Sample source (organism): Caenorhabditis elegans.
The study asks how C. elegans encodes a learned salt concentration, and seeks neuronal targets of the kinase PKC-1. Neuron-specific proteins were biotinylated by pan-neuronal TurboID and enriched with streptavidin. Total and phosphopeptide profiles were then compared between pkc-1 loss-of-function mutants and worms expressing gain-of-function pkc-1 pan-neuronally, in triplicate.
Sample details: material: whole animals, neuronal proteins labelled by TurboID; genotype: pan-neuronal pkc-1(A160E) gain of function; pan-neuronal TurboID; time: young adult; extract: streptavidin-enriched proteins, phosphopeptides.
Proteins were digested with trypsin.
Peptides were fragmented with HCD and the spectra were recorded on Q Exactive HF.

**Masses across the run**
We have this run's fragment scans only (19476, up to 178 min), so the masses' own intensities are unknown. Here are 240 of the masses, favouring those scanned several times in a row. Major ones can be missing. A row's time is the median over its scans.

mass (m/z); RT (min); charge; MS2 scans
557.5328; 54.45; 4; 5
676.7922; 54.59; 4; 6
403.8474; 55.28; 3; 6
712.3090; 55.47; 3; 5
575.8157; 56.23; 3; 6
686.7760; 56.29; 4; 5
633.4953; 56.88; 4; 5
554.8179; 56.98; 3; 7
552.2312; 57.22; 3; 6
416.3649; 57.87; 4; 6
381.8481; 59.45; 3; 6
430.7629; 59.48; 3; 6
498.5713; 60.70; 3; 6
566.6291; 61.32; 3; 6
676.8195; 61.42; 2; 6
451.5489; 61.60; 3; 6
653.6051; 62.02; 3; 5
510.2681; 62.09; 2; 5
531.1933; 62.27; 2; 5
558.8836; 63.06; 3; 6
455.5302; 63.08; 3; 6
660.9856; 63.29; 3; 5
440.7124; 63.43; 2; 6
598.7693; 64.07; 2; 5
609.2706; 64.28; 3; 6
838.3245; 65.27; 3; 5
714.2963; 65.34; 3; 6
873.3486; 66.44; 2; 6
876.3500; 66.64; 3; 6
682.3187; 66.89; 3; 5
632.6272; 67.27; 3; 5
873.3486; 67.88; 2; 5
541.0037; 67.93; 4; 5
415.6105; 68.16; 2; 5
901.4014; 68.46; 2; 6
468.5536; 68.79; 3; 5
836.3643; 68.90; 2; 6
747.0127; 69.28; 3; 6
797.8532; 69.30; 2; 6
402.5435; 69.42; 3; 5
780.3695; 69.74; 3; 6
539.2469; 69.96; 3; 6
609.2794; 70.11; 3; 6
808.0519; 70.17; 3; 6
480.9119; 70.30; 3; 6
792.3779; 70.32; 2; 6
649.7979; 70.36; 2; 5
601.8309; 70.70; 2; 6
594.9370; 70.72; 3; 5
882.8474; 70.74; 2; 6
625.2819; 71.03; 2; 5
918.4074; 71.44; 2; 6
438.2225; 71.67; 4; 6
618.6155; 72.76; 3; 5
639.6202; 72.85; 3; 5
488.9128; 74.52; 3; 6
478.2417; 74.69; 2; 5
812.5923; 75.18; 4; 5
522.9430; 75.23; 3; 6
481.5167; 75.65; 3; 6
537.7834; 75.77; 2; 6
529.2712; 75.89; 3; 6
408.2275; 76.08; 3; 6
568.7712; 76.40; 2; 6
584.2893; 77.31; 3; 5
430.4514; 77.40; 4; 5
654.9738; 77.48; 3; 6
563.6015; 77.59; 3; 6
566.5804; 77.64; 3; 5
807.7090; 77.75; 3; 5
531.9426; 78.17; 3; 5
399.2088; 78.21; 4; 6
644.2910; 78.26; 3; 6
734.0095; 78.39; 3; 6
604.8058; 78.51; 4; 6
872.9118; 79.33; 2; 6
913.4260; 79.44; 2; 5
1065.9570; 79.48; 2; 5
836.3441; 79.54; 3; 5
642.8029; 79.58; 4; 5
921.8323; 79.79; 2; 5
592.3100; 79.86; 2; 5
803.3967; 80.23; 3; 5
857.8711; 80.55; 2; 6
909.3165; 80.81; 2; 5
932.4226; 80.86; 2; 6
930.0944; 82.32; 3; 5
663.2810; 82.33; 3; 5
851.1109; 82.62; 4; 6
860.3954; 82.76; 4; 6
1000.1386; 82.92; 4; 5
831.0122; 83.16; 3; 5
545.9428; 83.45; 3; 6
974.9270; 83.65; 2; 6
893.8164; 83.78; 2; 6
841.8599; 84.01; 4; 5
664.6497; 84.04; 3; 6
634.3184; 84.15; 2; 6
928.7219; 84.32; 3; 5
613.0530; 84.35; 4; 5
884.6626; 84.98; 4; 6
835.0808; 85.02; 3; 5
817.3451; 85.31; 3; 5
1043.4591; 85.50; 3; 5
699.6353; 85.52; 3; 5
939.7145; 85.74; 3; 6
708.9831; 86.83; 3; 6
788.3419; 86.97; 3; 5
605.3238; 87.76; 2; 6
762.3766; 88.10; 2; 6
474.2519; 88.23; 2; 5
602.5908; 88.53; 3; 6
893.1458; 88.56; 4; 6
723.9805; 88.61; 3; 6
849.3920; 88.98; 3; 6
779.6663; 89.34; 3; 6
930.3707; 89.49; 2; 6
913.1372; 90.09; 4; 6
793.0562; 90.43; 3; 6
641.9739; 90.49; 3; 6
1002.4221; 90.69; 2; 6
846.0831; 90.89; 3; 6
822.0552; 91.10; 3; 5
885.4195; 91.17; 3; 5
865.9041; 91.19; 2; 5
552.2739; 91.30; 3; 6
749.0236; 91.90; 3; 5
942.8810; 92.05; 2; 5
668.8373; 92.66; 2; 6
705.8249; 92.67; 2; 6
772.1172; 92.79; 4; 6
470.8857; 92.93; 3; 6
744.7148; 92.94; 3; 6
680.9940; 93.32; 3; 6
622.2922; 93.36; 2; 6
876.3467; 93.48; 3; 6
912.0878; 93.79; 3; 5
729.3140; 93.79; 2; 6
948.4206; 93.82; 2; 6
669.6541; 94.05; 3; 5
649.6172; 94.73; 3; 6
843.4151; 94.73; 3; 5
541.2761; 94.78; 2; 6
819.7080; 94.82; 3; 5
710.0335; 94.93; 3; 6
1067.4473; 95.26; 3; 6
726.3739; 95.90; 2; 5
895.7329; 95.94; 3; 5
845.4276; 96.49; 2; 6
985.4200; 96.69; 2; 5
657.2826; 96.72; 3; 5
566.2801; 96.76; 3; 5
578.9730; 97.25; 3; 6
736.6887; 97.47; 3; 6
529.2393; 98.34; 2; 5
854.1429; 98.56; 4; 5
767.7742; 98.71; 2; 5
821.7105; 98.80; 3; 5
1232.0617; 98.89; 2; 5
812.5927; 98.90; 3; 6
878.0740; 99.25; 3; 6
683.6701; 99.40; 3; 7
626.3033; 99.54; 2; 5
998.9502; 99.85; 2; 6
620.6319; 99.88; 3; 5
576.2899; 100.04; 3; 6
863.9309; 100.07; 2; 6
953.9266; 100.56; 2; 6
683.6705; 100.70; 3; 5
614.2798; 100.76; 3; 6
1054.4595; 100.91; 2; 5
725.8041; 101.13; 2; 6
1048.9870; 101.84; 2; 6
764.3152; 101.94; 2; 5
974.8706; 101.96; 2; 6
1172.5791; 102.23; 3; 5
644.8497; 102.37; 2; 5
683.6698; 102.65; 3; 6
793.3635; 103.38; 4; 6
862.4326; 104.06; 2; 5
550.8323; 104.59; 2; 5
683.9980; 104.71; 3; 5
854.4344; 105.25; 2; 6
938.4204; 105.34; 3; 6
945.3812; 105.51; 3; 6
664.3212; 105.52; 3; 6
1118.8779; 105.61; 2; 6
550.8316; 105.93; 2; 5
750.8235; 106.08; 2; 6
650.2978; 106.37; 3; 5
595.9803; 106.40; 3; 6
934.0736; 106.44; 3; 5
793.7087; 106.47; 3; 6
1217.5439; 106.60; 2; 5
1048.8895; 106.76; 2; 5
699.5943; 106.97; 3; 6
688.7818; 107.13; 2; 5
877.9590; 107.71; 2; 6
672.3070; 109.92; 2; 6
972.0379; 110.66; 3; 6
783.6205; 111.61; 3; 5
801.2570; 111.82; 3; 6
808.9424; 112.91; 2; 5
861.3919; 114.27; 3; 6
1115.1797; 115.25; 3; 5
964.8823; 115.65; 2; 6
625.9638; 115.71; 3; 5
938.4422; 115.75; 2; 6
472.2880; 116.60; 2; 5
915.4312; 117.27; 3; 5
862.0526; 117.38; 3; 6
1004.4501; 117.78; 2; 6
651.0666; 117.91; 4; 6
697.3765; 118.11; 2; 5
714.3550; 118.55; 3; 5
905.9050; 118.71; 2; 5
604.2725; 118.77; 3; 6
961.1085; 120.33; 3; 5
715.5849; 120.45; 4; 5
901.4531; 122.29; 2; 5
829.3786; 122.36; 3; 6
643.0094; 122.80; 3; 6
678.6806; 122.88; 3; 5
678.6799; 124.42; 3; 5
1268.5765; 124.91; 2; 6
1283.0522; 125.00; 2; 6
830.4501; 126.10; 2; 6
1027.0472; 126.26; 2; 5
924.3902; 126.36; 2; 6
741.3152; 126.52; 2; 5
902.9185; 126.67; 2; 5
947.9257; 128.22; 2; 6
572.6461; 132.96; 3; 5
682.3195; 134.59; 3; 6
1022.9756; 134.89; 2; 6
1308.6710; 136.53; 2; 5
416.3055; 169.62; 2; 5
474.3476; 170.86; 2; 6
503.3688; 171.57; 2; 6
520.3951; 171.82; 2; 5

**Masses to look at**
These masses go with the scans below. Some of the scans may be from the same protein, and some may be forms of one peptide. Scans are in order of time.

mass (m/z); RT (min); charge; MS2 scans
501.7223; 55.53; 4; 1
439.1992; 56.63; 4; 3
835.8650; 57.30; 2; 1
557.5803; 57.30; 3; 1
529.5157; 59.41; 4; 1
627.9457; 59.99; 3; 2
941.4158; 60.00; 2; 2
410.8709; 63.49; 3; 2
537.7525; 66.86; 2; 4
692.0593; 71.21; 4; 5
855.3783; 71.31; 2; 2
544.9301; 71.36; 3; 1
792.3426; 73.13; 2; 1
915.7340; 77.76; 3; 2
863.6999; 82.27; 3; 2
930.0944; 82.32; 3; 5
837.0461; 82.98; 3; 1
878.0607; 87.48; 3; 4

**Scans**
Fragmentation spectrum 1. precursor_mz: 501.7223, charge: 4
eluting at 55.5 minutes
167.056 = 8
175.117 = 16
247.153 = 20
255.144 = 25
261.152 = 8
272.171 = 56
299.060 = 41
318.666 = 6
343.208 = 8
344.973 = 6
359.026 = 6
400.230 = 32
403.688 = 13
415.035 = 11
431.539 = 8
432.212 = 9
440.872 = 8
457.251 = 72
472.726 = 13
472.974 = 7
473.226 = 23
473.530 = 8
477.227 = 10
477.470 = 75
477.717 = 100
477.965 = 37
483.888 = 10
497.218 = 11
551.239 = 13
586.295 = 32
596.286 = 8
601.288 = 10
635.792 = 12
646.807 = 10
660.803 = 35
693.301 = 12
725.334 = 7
Ion assignments:
y1 +R 175.12
y2 +P 272.17
y3 +A 343.21
y4 +G 400.23
y5 +G 457.25
y6 +E 586.30
y12^2 601.29
b5^2 261.15
b6^2 +D 318.67
b13^3 473.53
y2-NH3 255.14
y13-H3PO4^2 635.79
y14-H3PO4^2 693.30
b12-H3PO4^2 596.29
b13-H3PO4^2 660.80
b14-H3PO4^2 725.33
precursor-H3PO4^4 477.23
precursor-H2O^4 497.22
Top candidate: GGIRHDS[Phospho]GSRDAEEGGAPR
Conf.: 60%
Alternatives: GGIRHDSGS[Phospho]RDAEEGGAPR (prob. 40%)
Positional isomers that this scan does not fully resolve.
Protein: CSD domain-containing protein (cey-1, O62213)

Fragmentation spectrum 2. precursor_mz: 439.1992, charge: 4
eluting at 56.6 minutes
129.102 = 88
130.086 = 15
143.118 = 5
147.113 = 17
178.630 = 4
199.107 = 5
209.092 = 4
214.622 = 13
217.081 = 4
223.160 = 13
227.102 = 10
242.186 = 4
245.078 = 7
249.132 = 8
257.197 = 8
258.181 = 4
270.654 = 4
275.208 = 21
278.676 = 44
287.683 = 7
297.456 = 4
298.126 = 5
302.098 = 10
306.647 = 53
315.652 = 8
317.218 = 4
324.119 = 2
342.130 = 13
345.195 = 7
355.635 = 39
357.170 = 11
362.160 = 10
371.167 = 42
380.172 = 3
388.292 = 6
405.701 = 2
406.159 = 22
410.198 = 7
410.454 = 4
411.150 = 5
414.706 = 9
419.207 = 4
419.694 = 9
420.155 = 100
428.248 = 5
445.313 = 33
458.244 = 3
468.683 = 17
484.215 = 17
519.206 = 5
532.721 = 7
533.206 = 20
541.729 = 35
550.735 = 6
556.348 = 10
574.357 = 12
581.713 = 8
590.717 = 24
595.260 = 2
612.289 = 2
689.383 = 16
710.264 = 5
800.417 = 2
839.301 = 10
Ion assignments:
y1 +K 147.11
y2 +K 275.21
y4 +AV 445.31
y4^2 223.16
y6 +ED 689.38
y6^2 345.20
y1-H2O 129.10
y1-NH3 130.09
y2-H2O 257.20
y2-NH3 258.18
Top candidate: T[Phospho]AIMFAFDSEDAVKK via the M+1 peak
Conf.: 40%
Alternatives: TAIMFAFDS[Phospho]EDAVKK via the M+1 peak (prob. 15%)
Positional isomers that this scan does not fully resolve.
Protein: Putative neurobeachin homolog (sel-2, Q19317), if the peptide is right

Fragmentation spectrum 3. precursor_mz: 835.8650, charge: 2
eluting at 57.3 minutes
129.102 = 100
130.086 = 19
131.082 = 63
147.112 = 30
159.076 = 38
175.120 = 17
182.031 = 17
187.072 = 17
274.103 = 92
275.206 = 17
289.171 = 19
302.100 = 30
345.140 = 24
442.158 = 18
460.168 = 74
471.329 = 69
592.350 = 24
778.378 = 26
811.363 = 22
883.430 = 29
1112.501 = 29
Ion assignments:
y1 +K 147.11
y2 +K 275.21
y4 +PV 471.33
y8 883.43
y10 +ND 1112.50
b2 +SA 159.08
b3 +D 274.10
b4 +A 345.14
b5 +D 460.17
y1-H2O 129.10
y1-NH3 130.09
b5-H2O 442.16
a2 131.08
internal AD 187.07
internal DAD 302.10
Top candidate: SADADVNDTGSS[Phospho]PVKK
Conf.: 80%
Alternatives: SADADVNDT[Phospho]GSSPVKK (prob. 10%); SADADVNDTGS[Phospho]SPVKK (prob. 5%)
Positional isomers that this scan does not fully resolve.
Protein: High mobility group protein hmg-12 (hmg-12, G5EDQ2)

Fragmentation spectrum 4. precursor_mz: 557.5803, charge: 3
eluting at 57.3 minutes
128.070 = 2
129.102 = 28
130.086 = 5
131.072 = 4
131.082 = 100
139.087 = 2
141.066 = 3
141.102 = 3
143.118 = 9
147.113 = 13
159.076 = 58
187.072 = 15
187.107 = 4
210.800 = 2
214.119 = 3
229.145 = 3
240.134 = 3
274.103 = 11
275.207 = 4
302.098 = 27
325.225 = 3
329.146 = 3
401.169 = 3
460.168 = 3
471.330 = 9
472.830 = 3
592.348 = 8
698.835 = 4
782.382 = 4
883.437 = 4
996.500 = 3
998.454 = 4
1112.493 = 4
Ion assignments:
y1 +K 147.11
y2 +K 275.21
y4 +PV 471.33
y7 +GSS[Phospho] 782.38
y8 +T 883.44
y9 +D 998.45
y10 +N 1112.49
b2 +SA 159.08
b3 +D 274.10
b5 +AD 460.17
y1-H2O 129.10
y1-NH3 130.09
b2-H2O 141.07
a2 131.08
internal AD 187.07
internal VN 214.12
internal DAD 302.10
internal PVK 325.23
internal DVN 329.15
internal DADV 401.17
Top candidate: SADADVNDTGSS[Phospho]PVKK
Conf.: 80%
Alternatives: SADADVNDTGS[Phospho]SPVKK (prob. 15%)
Positional isomers that this scan does not fully resolve.
Protein: High mobility group protein hmg-12 (hmg-12, G5EDQ2)

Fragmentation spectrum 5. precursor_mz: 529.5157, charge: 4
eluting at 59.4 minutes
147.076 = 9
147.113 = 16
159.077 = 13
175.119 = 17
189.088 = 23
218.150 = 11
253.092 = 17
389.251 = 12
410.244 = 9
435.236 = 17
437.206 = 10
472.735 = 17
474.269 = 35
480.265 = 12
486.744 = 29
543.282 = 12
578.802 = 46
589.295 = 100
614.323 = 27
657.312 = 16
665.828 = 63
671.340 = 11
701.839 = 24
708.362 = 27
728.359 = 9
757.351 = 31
Ion assignments:
y1 +K 147.11
y2 +A 218.15
y5 +GQA 474.27
y6 +N[Deamidated] 589.30
b7^2 437.21
b8^2 +V 486.74
b9^2 +L 543.28
b10^2 +A 578.80
b11^2 +A 614.32
b12^2 +N 671.34
b13^2 +N 728.36
y8-NH3 757.35
Top candidate: SKEERDQVLAANNAN[Deamidated]GQAAK
Conf.: 90%
Protein: Probable V-type proton ATPase subunit H 2 (vha-15, Q22494)

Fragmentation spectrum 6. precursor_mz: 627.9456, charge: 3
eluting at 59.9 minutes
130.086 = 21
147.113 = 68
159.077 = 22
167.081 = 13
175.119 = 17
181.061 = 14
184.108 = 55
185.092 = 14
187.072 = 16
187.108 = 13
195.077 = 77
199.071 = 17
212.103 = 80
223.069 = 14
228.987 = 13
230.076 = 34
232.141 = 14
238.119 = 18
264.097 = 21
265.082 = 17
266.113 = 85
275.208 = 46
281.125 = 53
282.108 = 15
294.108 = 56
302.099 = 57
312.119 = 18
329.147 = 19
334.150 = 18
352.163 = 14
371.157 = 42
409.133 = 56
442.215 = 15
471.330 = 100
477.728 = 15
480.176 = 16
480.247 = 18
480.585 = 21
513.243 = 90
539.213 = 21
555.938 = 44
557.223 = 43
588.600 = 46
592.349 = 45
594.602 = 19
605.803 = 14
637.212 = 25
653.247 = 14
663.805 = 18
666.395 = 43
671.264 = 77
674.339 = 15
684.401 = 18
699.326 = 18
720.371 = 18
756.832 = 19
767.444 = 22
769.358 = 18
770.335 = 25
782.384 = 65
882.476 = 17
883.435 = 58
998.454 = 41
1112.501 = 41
Ion assignments:
y1 +K 147.11
y2 +K 275.21
y4 +PV 471.33
y7 +GSS[Phospho] 782.38
y8 +T 883.44
y8^2 442.22
y9 +D 998.45
y10 +N 1112.50
y12^2 +DV 663.81
y13^2 +A 699.33
y14^2 +D 756.83
b2 +NP 212.10
b7 671.26
b8 +V 770.34
y1-NH3 130.09
y7-H3PO4 684.40
b2-NH3 195.08
b3-H2O 281.13
b3-NH3 282.11
b4-H2O 352.16
b6-NH3 539.21
b7-H2O 653.25
a2 184.11
internal SA 159.08
internal PS-H2O 167.08
internal PS 185.09
internal AD 187.07
internal ND 230.08
internal DAD 302.10
internal DVN 329.15
internal PSAD 371.16
internal PSADAD 557.22
Top candidate: NPSADADVNDTGSS[Phospho]PVKK
Conf.: 85%
Alternatives: NPSADADVNDTGS[Phospho]SPVKK (prob. 10%)
Positional isomers that this scan does not fully resolve.
Protein: High mobility group protein hmg-12 (hmg-12, G5EDQ2)

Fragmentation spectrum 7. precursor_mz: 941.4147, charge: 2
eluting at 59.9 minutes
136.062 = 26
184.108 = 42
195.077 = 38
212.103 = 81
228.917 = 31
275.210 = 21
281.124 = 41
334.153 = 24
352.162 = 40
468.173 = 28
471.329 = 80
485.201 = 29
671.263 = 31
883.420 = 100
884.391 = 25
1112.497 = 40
The same neutral mass as scan 6, at another charge and at about the same time. Recurring here: scan 6's b2, b7, y2, y4, y8 and y10.
Ion assignments:
y2 +KK 275.21
y4 +PV 471.33
y8 883.42
y10 +ND 1112.50
b2 +NP 212.10
b5 +SAD 485.20
b7 +AD 671.26
b2-NH3 195.08
b3-H2O 281.12
b4-H2O 352.16
b5-NH3 468.17
a2 184.11
Top candidate: NPSADADVNDTGSS[Phospho]PVKK
Conf.: 80%
Alternatives: NPSADADVNDTGS[Phospho]SPVKK (prob. 10%)
Positional isomers that this scan does not fully resolve.
Protein: High mobility group protein hmg-12 (hmg-12, G5EDQ2)

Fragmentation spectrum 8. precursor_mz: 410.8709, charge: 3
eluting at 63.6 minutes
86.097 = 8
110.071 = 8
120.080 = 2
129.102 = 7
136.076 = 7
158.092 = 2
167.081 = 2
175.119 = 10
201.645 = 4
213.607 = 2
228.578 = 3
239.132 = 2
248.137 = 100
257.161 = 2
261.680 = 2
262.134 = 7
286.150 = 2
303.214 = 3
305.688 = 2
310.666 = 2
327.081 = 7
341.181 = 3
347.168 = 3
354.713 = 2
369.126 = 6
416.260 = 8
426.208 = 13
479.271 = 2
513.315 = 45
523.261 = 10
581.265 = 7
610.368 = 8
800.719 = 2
Ion assignments:
y1 +R 175.12
y4 +GLA 416.26
y5 +P 513.32
y5^2 257.16
y6 +P 610.37
y6^2 305.69
b2 +RE 286.15
y1-NH3 158.09
b4-H3PO4 426.21
b4-H3PO4^2 213.61
b5-H3PO4 523.26
b5-H3PO4^2 262.13
b6-H3PO4^2 310.67
Imm-L/I 86.10
Top candidate: REAS[Phospho]PPPGLAR
Conf.: 99%
Protein: CCR4-NOT transcription complex subunit 4 (ntl-4, W6RTE4)

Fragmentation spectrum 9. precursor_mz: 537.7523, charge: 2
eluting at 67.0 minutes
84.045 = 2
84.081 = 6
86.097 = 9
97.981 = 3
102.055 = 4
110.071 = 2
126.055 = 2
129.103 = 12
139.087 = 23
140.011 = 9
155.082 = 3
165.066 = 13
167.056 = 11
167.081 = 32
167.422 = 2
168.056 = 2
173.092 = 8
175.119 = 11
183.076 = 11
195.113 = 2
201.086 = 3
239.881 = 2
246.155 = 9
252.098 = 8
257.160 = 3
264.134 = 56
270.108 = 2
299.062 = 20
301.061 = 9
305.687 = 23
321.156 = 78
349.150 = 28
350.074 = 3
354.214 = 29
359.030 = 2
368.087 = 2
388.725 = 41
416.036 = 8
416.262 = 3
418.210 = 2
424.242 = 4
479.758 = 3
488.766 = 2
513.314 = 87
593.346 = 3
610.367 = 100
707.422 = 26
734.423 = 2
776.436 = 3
Against scan 8, this peptide measures about 156.10 Da lighter. Shared peaks include scan 8's y1, y4, y5, y5^2, y6 and y6^2.
Ion assignments:
y1 +R 175.12
y2 +A 246.16
y4 +GL 416.26
y5 +P 513.31
y5^2 257.16
y6 +P 610.37
y6^2 305.69
y7 +P 707.42
y7^2 354.21
b2 +EA 201.09
b3 +S[Phospho] 368.09
y6-NH3 593.35
y8-H3PO4 776.44
y8-H3PO4^2 388.73
y9-H3PO4^2 424.24
b2-H2O 183.08
b3-H3PO4 270.11
b3-H2O 350.07
a1 102.06
a2 173.09
precursor-H3PO4^2 488.77
internal PG 155.08
internal PP 195.11
Imm-E-H2O 84.05
Imm-L/I 86.10
Top candidate: EAS[Phospho]PPPGLAR
Conf.: 99%
Protein: CCR4-NOT transcription complex subunit 4 (ntl-4, W6RTE4)

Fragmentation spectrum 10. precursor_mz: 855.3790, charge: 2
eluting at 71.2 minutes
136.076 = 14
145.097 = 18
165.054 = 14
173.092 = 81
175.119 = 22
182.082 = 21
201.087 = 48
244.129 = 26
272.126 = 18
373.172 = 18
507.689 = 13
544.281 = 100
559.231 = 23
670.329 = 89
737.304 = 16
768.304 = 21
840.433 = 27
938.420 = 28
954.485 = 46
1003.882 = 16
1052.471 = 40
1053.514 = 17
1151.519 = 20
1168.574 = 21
Ion assignments:
y1 +R 175.12
y5 544.28
y7 +GS[Phospho] 768.30
y9 +GL 938.42
y11 +VN 1151.52
b2 +TA 173.09
b3 +A 244.13
b4 +E 373.17
b6 +AD 559.23
y7-H3PO4 670.33
y9-H3PO4 840.43
y10-H3PO4 954.49
y12-H3PO4 1168.57
a2 145.10
internal AE 201.09
internal AAE 272.13
Top candidate: TAAEADVNGLGS[Phospho]PSANR
Conf.: 98%
Protein: High mobility group protein hmg-12 (hmg-12, G5EDQ2)

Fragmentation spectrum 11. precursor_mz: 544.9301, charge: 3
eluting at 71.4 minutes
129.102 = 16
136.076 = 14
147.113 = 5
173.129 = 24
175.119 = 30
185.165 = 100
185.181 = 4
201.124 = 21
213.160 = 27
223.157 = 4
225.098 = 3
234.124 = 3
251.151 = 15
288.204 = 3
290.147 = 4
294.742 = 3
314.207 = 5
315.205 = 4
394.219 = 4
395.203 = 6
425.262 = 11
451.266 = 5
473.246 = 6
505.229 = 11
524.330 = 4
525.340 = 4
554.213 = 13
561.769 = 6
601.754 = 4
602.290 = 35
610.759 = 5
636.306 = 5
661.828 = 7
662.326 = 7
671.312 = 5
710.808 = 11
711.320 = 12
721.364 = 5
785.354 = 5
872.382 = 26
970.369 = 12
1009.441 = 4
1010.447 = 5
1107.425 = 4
Ion assignments:
y1 +R 175.12
y2 +D 290.15
y5 +PNT 602.29
y8 +SNS[Phospho] 970.37
y9 +H 1107.43
y9^2 554.21
y10^2 +L 610.76
y12^2 +TV 710.81
b2 +LV 213.16
b3 +T 314.21
y6-H3PO4 671.31
y7-H3PO4 785.35
y8-H3PO4 872.38
y9-H3PO4 1009.44
y10-H3PO4^2 561.77
y10-H2O^2 601.75
y12-H3PO4^2 661.83
a2 185.17
internal VT-CO 173.13
internal VT 201.12
internal LH-CO 223.16
internal HS 225.10
internal LH 251.15
internal TVLH 451.27
y12-H3PO4^2 13C 662.33
y9-H3PO4 13C 1010.45
Top candidate: LVTVLHSNS[Phospho]PNTDR
Conf.: 99%
Protein: Putative neurobeachin homolog (sel-2, Q19317)

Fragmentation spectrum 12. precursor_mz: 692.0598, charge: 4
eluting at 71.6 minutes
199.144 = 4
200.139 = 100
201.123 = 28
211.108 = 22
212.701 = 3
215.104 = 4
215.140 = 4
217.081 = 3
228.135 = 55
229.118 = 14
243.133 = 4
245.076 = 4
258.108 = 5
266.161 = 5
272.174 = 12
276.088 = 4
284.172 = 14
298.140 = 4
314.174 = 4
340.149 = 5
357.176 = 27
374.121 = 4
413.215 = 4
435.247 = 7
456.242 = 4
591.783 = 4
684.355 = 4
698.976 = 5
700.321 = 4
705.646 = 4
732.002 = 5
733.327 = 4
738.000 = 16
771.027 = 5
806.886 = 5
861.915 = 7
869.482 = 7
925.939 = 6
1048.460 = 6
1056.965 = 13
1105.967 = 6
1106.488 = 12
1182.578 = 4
Ion assignments: none made
Top candidate: no confident match

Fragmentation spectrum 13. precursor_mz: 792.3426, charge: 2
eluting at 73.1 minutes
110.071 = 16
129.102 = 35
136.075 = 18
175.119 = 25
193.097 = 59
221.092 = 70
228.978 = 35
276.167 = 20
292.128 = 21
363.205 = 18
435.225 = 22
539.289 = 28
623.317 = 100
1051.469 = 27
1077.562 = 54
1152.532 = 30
Ion assignments:
y1 +R 175.12
y2 +T 276.17
y5 +PSY 623.32
b2 +GY 221.09
b4 +IT 435.23
y11-H3PO4 1152.53
a2 193.10
Imm-Y 136.08
Top candidate: GYITSSNAS[Phospho]PSYTR
Conf.: 65%
Alternatives: GYITSS[Phospho]NASPSYTR (prob. 10%); GYITS[Phospho]SNASPSYTR (prob. 10%)
Positional isomers that this scan does not fully resolve.
Protein: Protein kinase domain-containing protein (unc-82, H2KYA5)

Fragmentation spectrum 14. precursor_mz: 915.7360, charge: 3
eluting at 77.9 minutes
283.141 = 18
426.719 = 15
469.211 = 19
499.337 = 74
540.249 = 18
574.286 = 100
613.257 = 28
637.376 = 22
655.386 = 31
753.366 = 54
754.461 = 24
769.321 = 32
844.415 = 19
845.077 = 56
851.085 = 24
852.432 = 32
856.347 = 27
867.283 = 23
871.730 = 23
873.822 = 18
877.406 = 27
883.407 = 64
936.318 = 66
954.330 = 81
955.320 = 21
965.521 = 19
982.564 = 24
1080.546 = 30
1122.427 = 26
Ion assignments:
y4 499.34
y6 +SS[Phospho] 753.37
y7 +V 852.43
y7^2 426.72
y8 +I 965.52
y9 +D 1080.55
b8 954.33
b10 +PA 1122.43
y6-H3PO4 655.39
y7-H3PO4 754.46
y9-H3PO4 982.56
b4-H3PO4 469.21
b5-H3PO4 540.25
b7-H3PO4 769.32
b8-H3PO4 856.35
b8-H2O 936.32
internal PAN 283.14
internal PANTND 613.26
Top candidate: RENS[Phospho]ANDSPANTNDVDIVSS[Phospho]PVKR
Conf.: 80%
Protein: High mobility group protein hmg-12 (hmg-12, G5EDQ2), if the peptide is right

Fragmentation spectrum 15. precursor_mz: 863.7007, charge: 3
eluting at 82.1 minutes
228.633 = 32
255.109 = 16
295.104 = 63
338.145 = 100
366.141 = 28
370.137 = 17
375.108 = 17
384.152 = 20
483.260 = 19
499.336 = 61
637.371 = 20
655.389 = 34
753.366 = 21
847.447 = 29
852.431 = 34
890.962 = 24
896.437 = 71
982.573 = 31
Ion assignments:
y4 499.34
y6 +SS[Phospho] 753.37
y7 +V 852.43
y8^2 +I 483.26
y16^2 896.44
y6-H3PO4 655.39
y9-H3PO4 982.57
y16-H3PO4^2 847.45
y17-H3PO4^2 890.96
b4-H3PO4 384.15
Top candidate: ENS[Phospho]ANDSPANTNDVDIVSS[Phospho]PVKR
Conf.: 50%
Alternatives: ENSANDS[Phospho]PANTNDVDIVSS[Phospho]PVKR (prob. 25%); ENS[Phospho]ANDSPANTNDVDIVS[Phospho]SPVKR (prob. 10%)
Positional isomers that this scan does not fully resolve.
Protein: High mobility group protein hmg-12 (hmg-12, G5EDQ2)

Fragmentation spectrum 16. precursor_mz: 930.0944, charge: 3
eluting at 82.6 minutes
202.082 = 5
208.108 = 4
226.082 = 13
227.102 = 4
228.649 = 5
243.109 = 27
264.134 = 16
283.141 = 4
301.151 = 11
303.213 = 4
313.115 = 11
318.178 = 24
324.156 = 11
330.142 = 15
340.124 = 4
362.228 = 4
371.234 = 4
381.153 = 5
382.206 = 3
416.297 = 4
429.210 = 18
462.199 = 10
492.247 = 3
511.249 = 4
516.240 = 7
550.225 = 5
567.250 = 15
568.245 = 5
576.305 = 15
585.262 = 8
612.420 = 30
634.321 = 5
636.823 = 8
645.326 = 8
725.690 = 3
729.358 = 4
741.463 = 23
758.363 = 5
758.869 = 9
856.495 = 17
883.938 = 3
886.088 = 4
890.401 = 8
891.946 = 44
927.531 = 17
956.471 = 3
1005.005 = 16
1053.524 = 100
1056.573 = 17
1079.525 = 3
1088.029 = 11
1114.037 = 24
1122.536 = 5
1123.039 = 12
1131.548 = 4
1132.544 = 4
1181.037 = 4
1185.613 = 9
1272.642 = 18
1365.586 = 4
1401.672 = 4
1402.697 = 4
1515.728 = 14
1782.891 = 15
Ion assignments:
y2 +KR 303.21
y3 +L 416.30
y5 +PV 612.42
y6 +E 741.46
y6^2 371.23
y7 +D 856.50
y8 +A 927.53
y9 +E 1056.57
y10 +E 1185.61
y11 +S 1272.64
y11^2 636.82
y12 +E 1401.67
y13 +N 1515.73
y13^2 758.36
y16 +PAV 1782.89
y16^2 891.95
y17^2 +E 956.47
y18^2 +P 1005.01
y19^2 +P 1053.52
b3 +VSN 301.15
b4 +Q 429.21
b5 +S 516.24
y6-H2O^2 362.23
y20-H3PO4^2 1088.03
y21-H3PO4^2 1131.55
b3-H2O 283.14
b6-H3PO4 585.26
internal SN 202.08
internal PE 227.10
internal NQ 243.11
internal PPE 324.16
internal SNQ 330.14
internal PAVN 382.21
internal PPEPA 492.25
internal PAVNE 511.25
Top candidate: VSNQSS[Phospho]PPEPAVNESEEADEPVLKR
Conf.: 99%
Protein: High mobility group protein hmg-12 (hmg-12, G5EDQ2)

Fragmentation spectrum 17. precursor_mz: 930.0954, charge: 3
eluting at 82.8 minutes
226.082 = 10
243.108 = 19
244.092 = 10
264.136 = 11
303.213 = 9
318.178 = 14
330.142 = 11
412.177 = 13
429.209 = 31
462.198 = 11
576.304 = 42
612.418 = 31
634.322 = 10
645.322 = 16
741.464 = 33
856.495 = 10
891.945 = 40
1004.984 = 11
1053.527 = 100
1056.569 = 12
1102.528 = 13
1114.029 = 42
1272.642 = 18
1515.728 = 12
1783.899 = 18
Same precursor as scan 16 and at about the same time. The peaks in common include that scan's y5, y6, y7, y9, y11, y13, y16^2 and y19^2.
Ion assignments:
y2 +KR 303.21
y5 +PVL 612.42
y6 +E 741.46
y7 +D 856.50
y9 +EA 1056.57
y11 +SE 1272.64
y13 +NE 1515.73
y16^2 +PAV 891.95
y19^2 +PPE 1053.53
b4 429.21
internal NE-H2O 226.08
internal NQ 243.11
internal NE 244.09
internal SNQ 330.14
Top candidate: VSNQSS[Phospho]PPEPAVNESEEADEPVLKR
Conf.: 75%
Alternatives: VSNQS[Phospho]SPPEPAVNESEEADEPVLKR (prob. 10%)
Positional isomers that this scan does not fully resolve.
Protein: High mobility group protein hmg-12 (hmg-12, G5EDQ2)

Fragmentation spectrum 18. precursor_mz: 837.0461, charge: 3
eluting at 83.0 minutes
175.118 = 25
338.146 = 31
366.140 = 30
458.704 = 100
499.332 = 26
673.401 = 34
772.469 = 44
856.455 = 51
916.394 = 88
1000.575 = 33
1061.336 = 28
Ion assignments:
y1 +R 175.12
y4 +PVK 499.33
y6 +SS 673.40
y7 +V 772.47
y9 +DI 1000.58
y16^2 856.46
Top candidate: ENSANDS[Phospho]PANTNDVDIVSSPVKR
Conf.: 70%
Alternatives: ENS[Phospho]ANDSPANTNDVDIVSSPVKR (prob. 20%)
Positional isomers that this scan does not fully resolve.
Protein: High mobility group protein hmg-12 (hmg-12, G5EDQ2)

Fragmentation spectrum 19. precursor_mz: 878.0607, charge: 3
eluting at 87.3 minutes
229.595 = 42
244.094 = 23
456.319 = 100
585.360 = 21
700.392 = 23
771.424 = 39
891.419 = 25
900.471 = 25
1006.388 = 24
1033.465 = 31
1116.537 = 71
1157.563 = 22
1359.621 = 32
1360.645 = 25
Against scan 16, this peptide measures about 156.10 Da lighter. Shifted by that mass: scan 16's y5 to 456.32 (y4 here), y6 to 585.36 (y5 here), y7 to 700.39 (y6 here), y8 to 771.42 (y7 here), y9 to 900.47 (y8 here).
Ion assignments:
y4 456.32
y5 +E 585.36
y6 +D 700.39
y7 +A 771.42
y8 +E 900.47
y10 +SE 1116.54
y12 +NE 1359.62
b9 1006.39
internal NE 244.09
Top candidate: VSNQSS[Phospho]PPEPAVNESEEADEPVLK
Conf.: 60%
Alternatives: VSNQS[Phospho]SPPEPAVNESEEADEPVLK (prob. 15%); VS[Phospho]NQSSPPEPAVNESEEADEPVLK (prob. 15%)
Positional isomers that this scan does not fully resolve.
Protein: High mobility group protein hmg-12 (hmg-12, G5EDQ2)

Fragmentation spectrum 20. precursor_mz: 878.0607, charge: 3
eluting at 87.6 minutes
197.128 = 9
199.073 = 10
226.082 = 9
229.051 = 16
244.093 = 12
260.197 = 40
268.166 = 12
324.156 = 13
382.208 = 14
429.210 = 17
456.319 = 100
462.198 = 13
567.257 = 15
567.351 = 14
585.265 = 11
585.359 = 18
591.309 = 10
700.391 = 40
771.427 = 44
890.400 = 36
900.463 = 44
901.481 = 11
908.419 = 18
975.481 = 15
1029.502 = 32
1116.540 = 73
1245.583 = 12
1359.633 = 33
Compared with scan 16, this peptide measures about 156.10 Da lighter. Shared peaks include scan 16's b4. Moved by the same mass: scan 16's y3 to 260.20 (y2 here), y5 to 456.32 (y4 here), y6 to 585.36 (y5 here), y7 to 700.39 (y6 here), y8 to 771.43 (y7 here).
Ion assignments:
y2 +LK 260.20
y4 +PV 456.32
y5 +E 585.36
y6 +D 700.39
y7 +A 771.43
y8 +E 900.46
y9 +E 1029.50
y10 +S 1116.54
y11 +E 1245.58
y12 +N 1359.63
y18^2 975.48
b4 429.21
y5-H2O 567.35
b6-H3PO4 585.27
b9-H3PO4 908.42
internal PV 197.13
internal NE-H2O 226.08
internal NE 244.09
internal PAV 268.17
internal PPE 324.16
internal PAVN 382.21
Top candidate: VSNQSS[Phospho]PPEPAVNESEEADEPVLK
Conf.: 85%
Alternatives: VSNQS[Phospho]SPPEPAVNESEEADEPVLK (prob. 15%)
Positional isomers that this scan does not fully resolve.
Protein: High mobility group protein hmg-12 (hmg-12, G5EDQ2)

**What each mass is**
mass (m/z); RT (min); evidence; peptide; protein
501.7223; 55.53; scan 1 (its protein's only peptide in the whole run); GGIRHDS[Phospho]GSRDAEEGGAPR (site uncertain); cey-1 (rests on one peptide)
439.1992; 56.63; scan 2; T[Phospho]AIMFAFDSEDAVKK via the M+1 peak (only a guess); sel-2, if the peptide is right
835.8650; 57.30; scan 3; SADADVNDTGSS[Phospho]PVKK (site uncertain); hmg-12
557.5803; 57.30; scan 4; SADADVNDTGSS[Phospho]PVKK (site uncertain); hmg-12
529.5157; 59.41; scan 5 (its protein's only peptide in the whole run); SKEERDQVLAANNAN[Deamidated]GQAAK; vha-15 (rests on one peptide)
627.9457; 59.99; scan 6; NPSADADVNDTGSS[Phospho]PVKK (site uncertain); hmg-12
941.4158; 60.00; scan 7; NPSADADVNDTGSS[Phospho]PVKK (site uncertain); hmg-12
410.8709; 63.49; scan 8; REAS[Phospho]PPPGLAR; ntl-4
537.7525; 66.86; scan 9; EAS[Phospho]PPPGLAR; ntl-4
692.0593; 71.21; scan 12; unknown; -
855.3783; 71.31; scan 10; TAAEADVNGLGS[Phospho]PSANR; hmg-12
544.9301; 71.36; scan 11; LVTVLHSNS[Phospho]PNTDR; sel-2
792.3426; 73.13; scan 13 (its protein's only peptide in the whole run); GYITSSNAS[Phospho]PSYTR (site uncertain); unc-82 (rests on one peptide)
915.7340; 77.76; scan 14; RENS[Phospho]ANDSPANTNDVDIVSS[Phospho]PVKR (uncertain); hmg-12, if the peptide is right
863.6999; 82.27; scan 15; ENS[Phospho]ANDSPANTNDVDIVSS[Phospho]PVKR (site uncertain); hmg-12
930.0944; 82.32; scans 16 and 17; VSNQSS[Phospho]PPEPAVNESEEADEPVLKR; hmg-12
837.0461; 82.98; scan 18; ENSANDS[Phospho]PANTNDVDIVSSPVKR (site uncertain); hmg-12
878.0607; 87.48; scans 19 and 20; VSNQSS[Phospho]PPEPAVNESEEADEPVLK (site uncertain); hmg-12

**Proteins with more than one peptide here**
- Scans 3, 4, 6, 7, 10, 15, 16, 17, 18, 19 and 20: 6 peptides of High mobility group protein hmg-12 (hmg-12, G5EDQ2). These scans cover residues 74-96, 104-121, 220-236 and 246-270 of its 315 residues. Scan 14 may belong here too.
- Scans 8 and 9: 2 peptides of CCR4-NOT transcription complex subunit 4 (ntl-4, W6RTE4). These scans cover residues 467-477 of its 798 residues.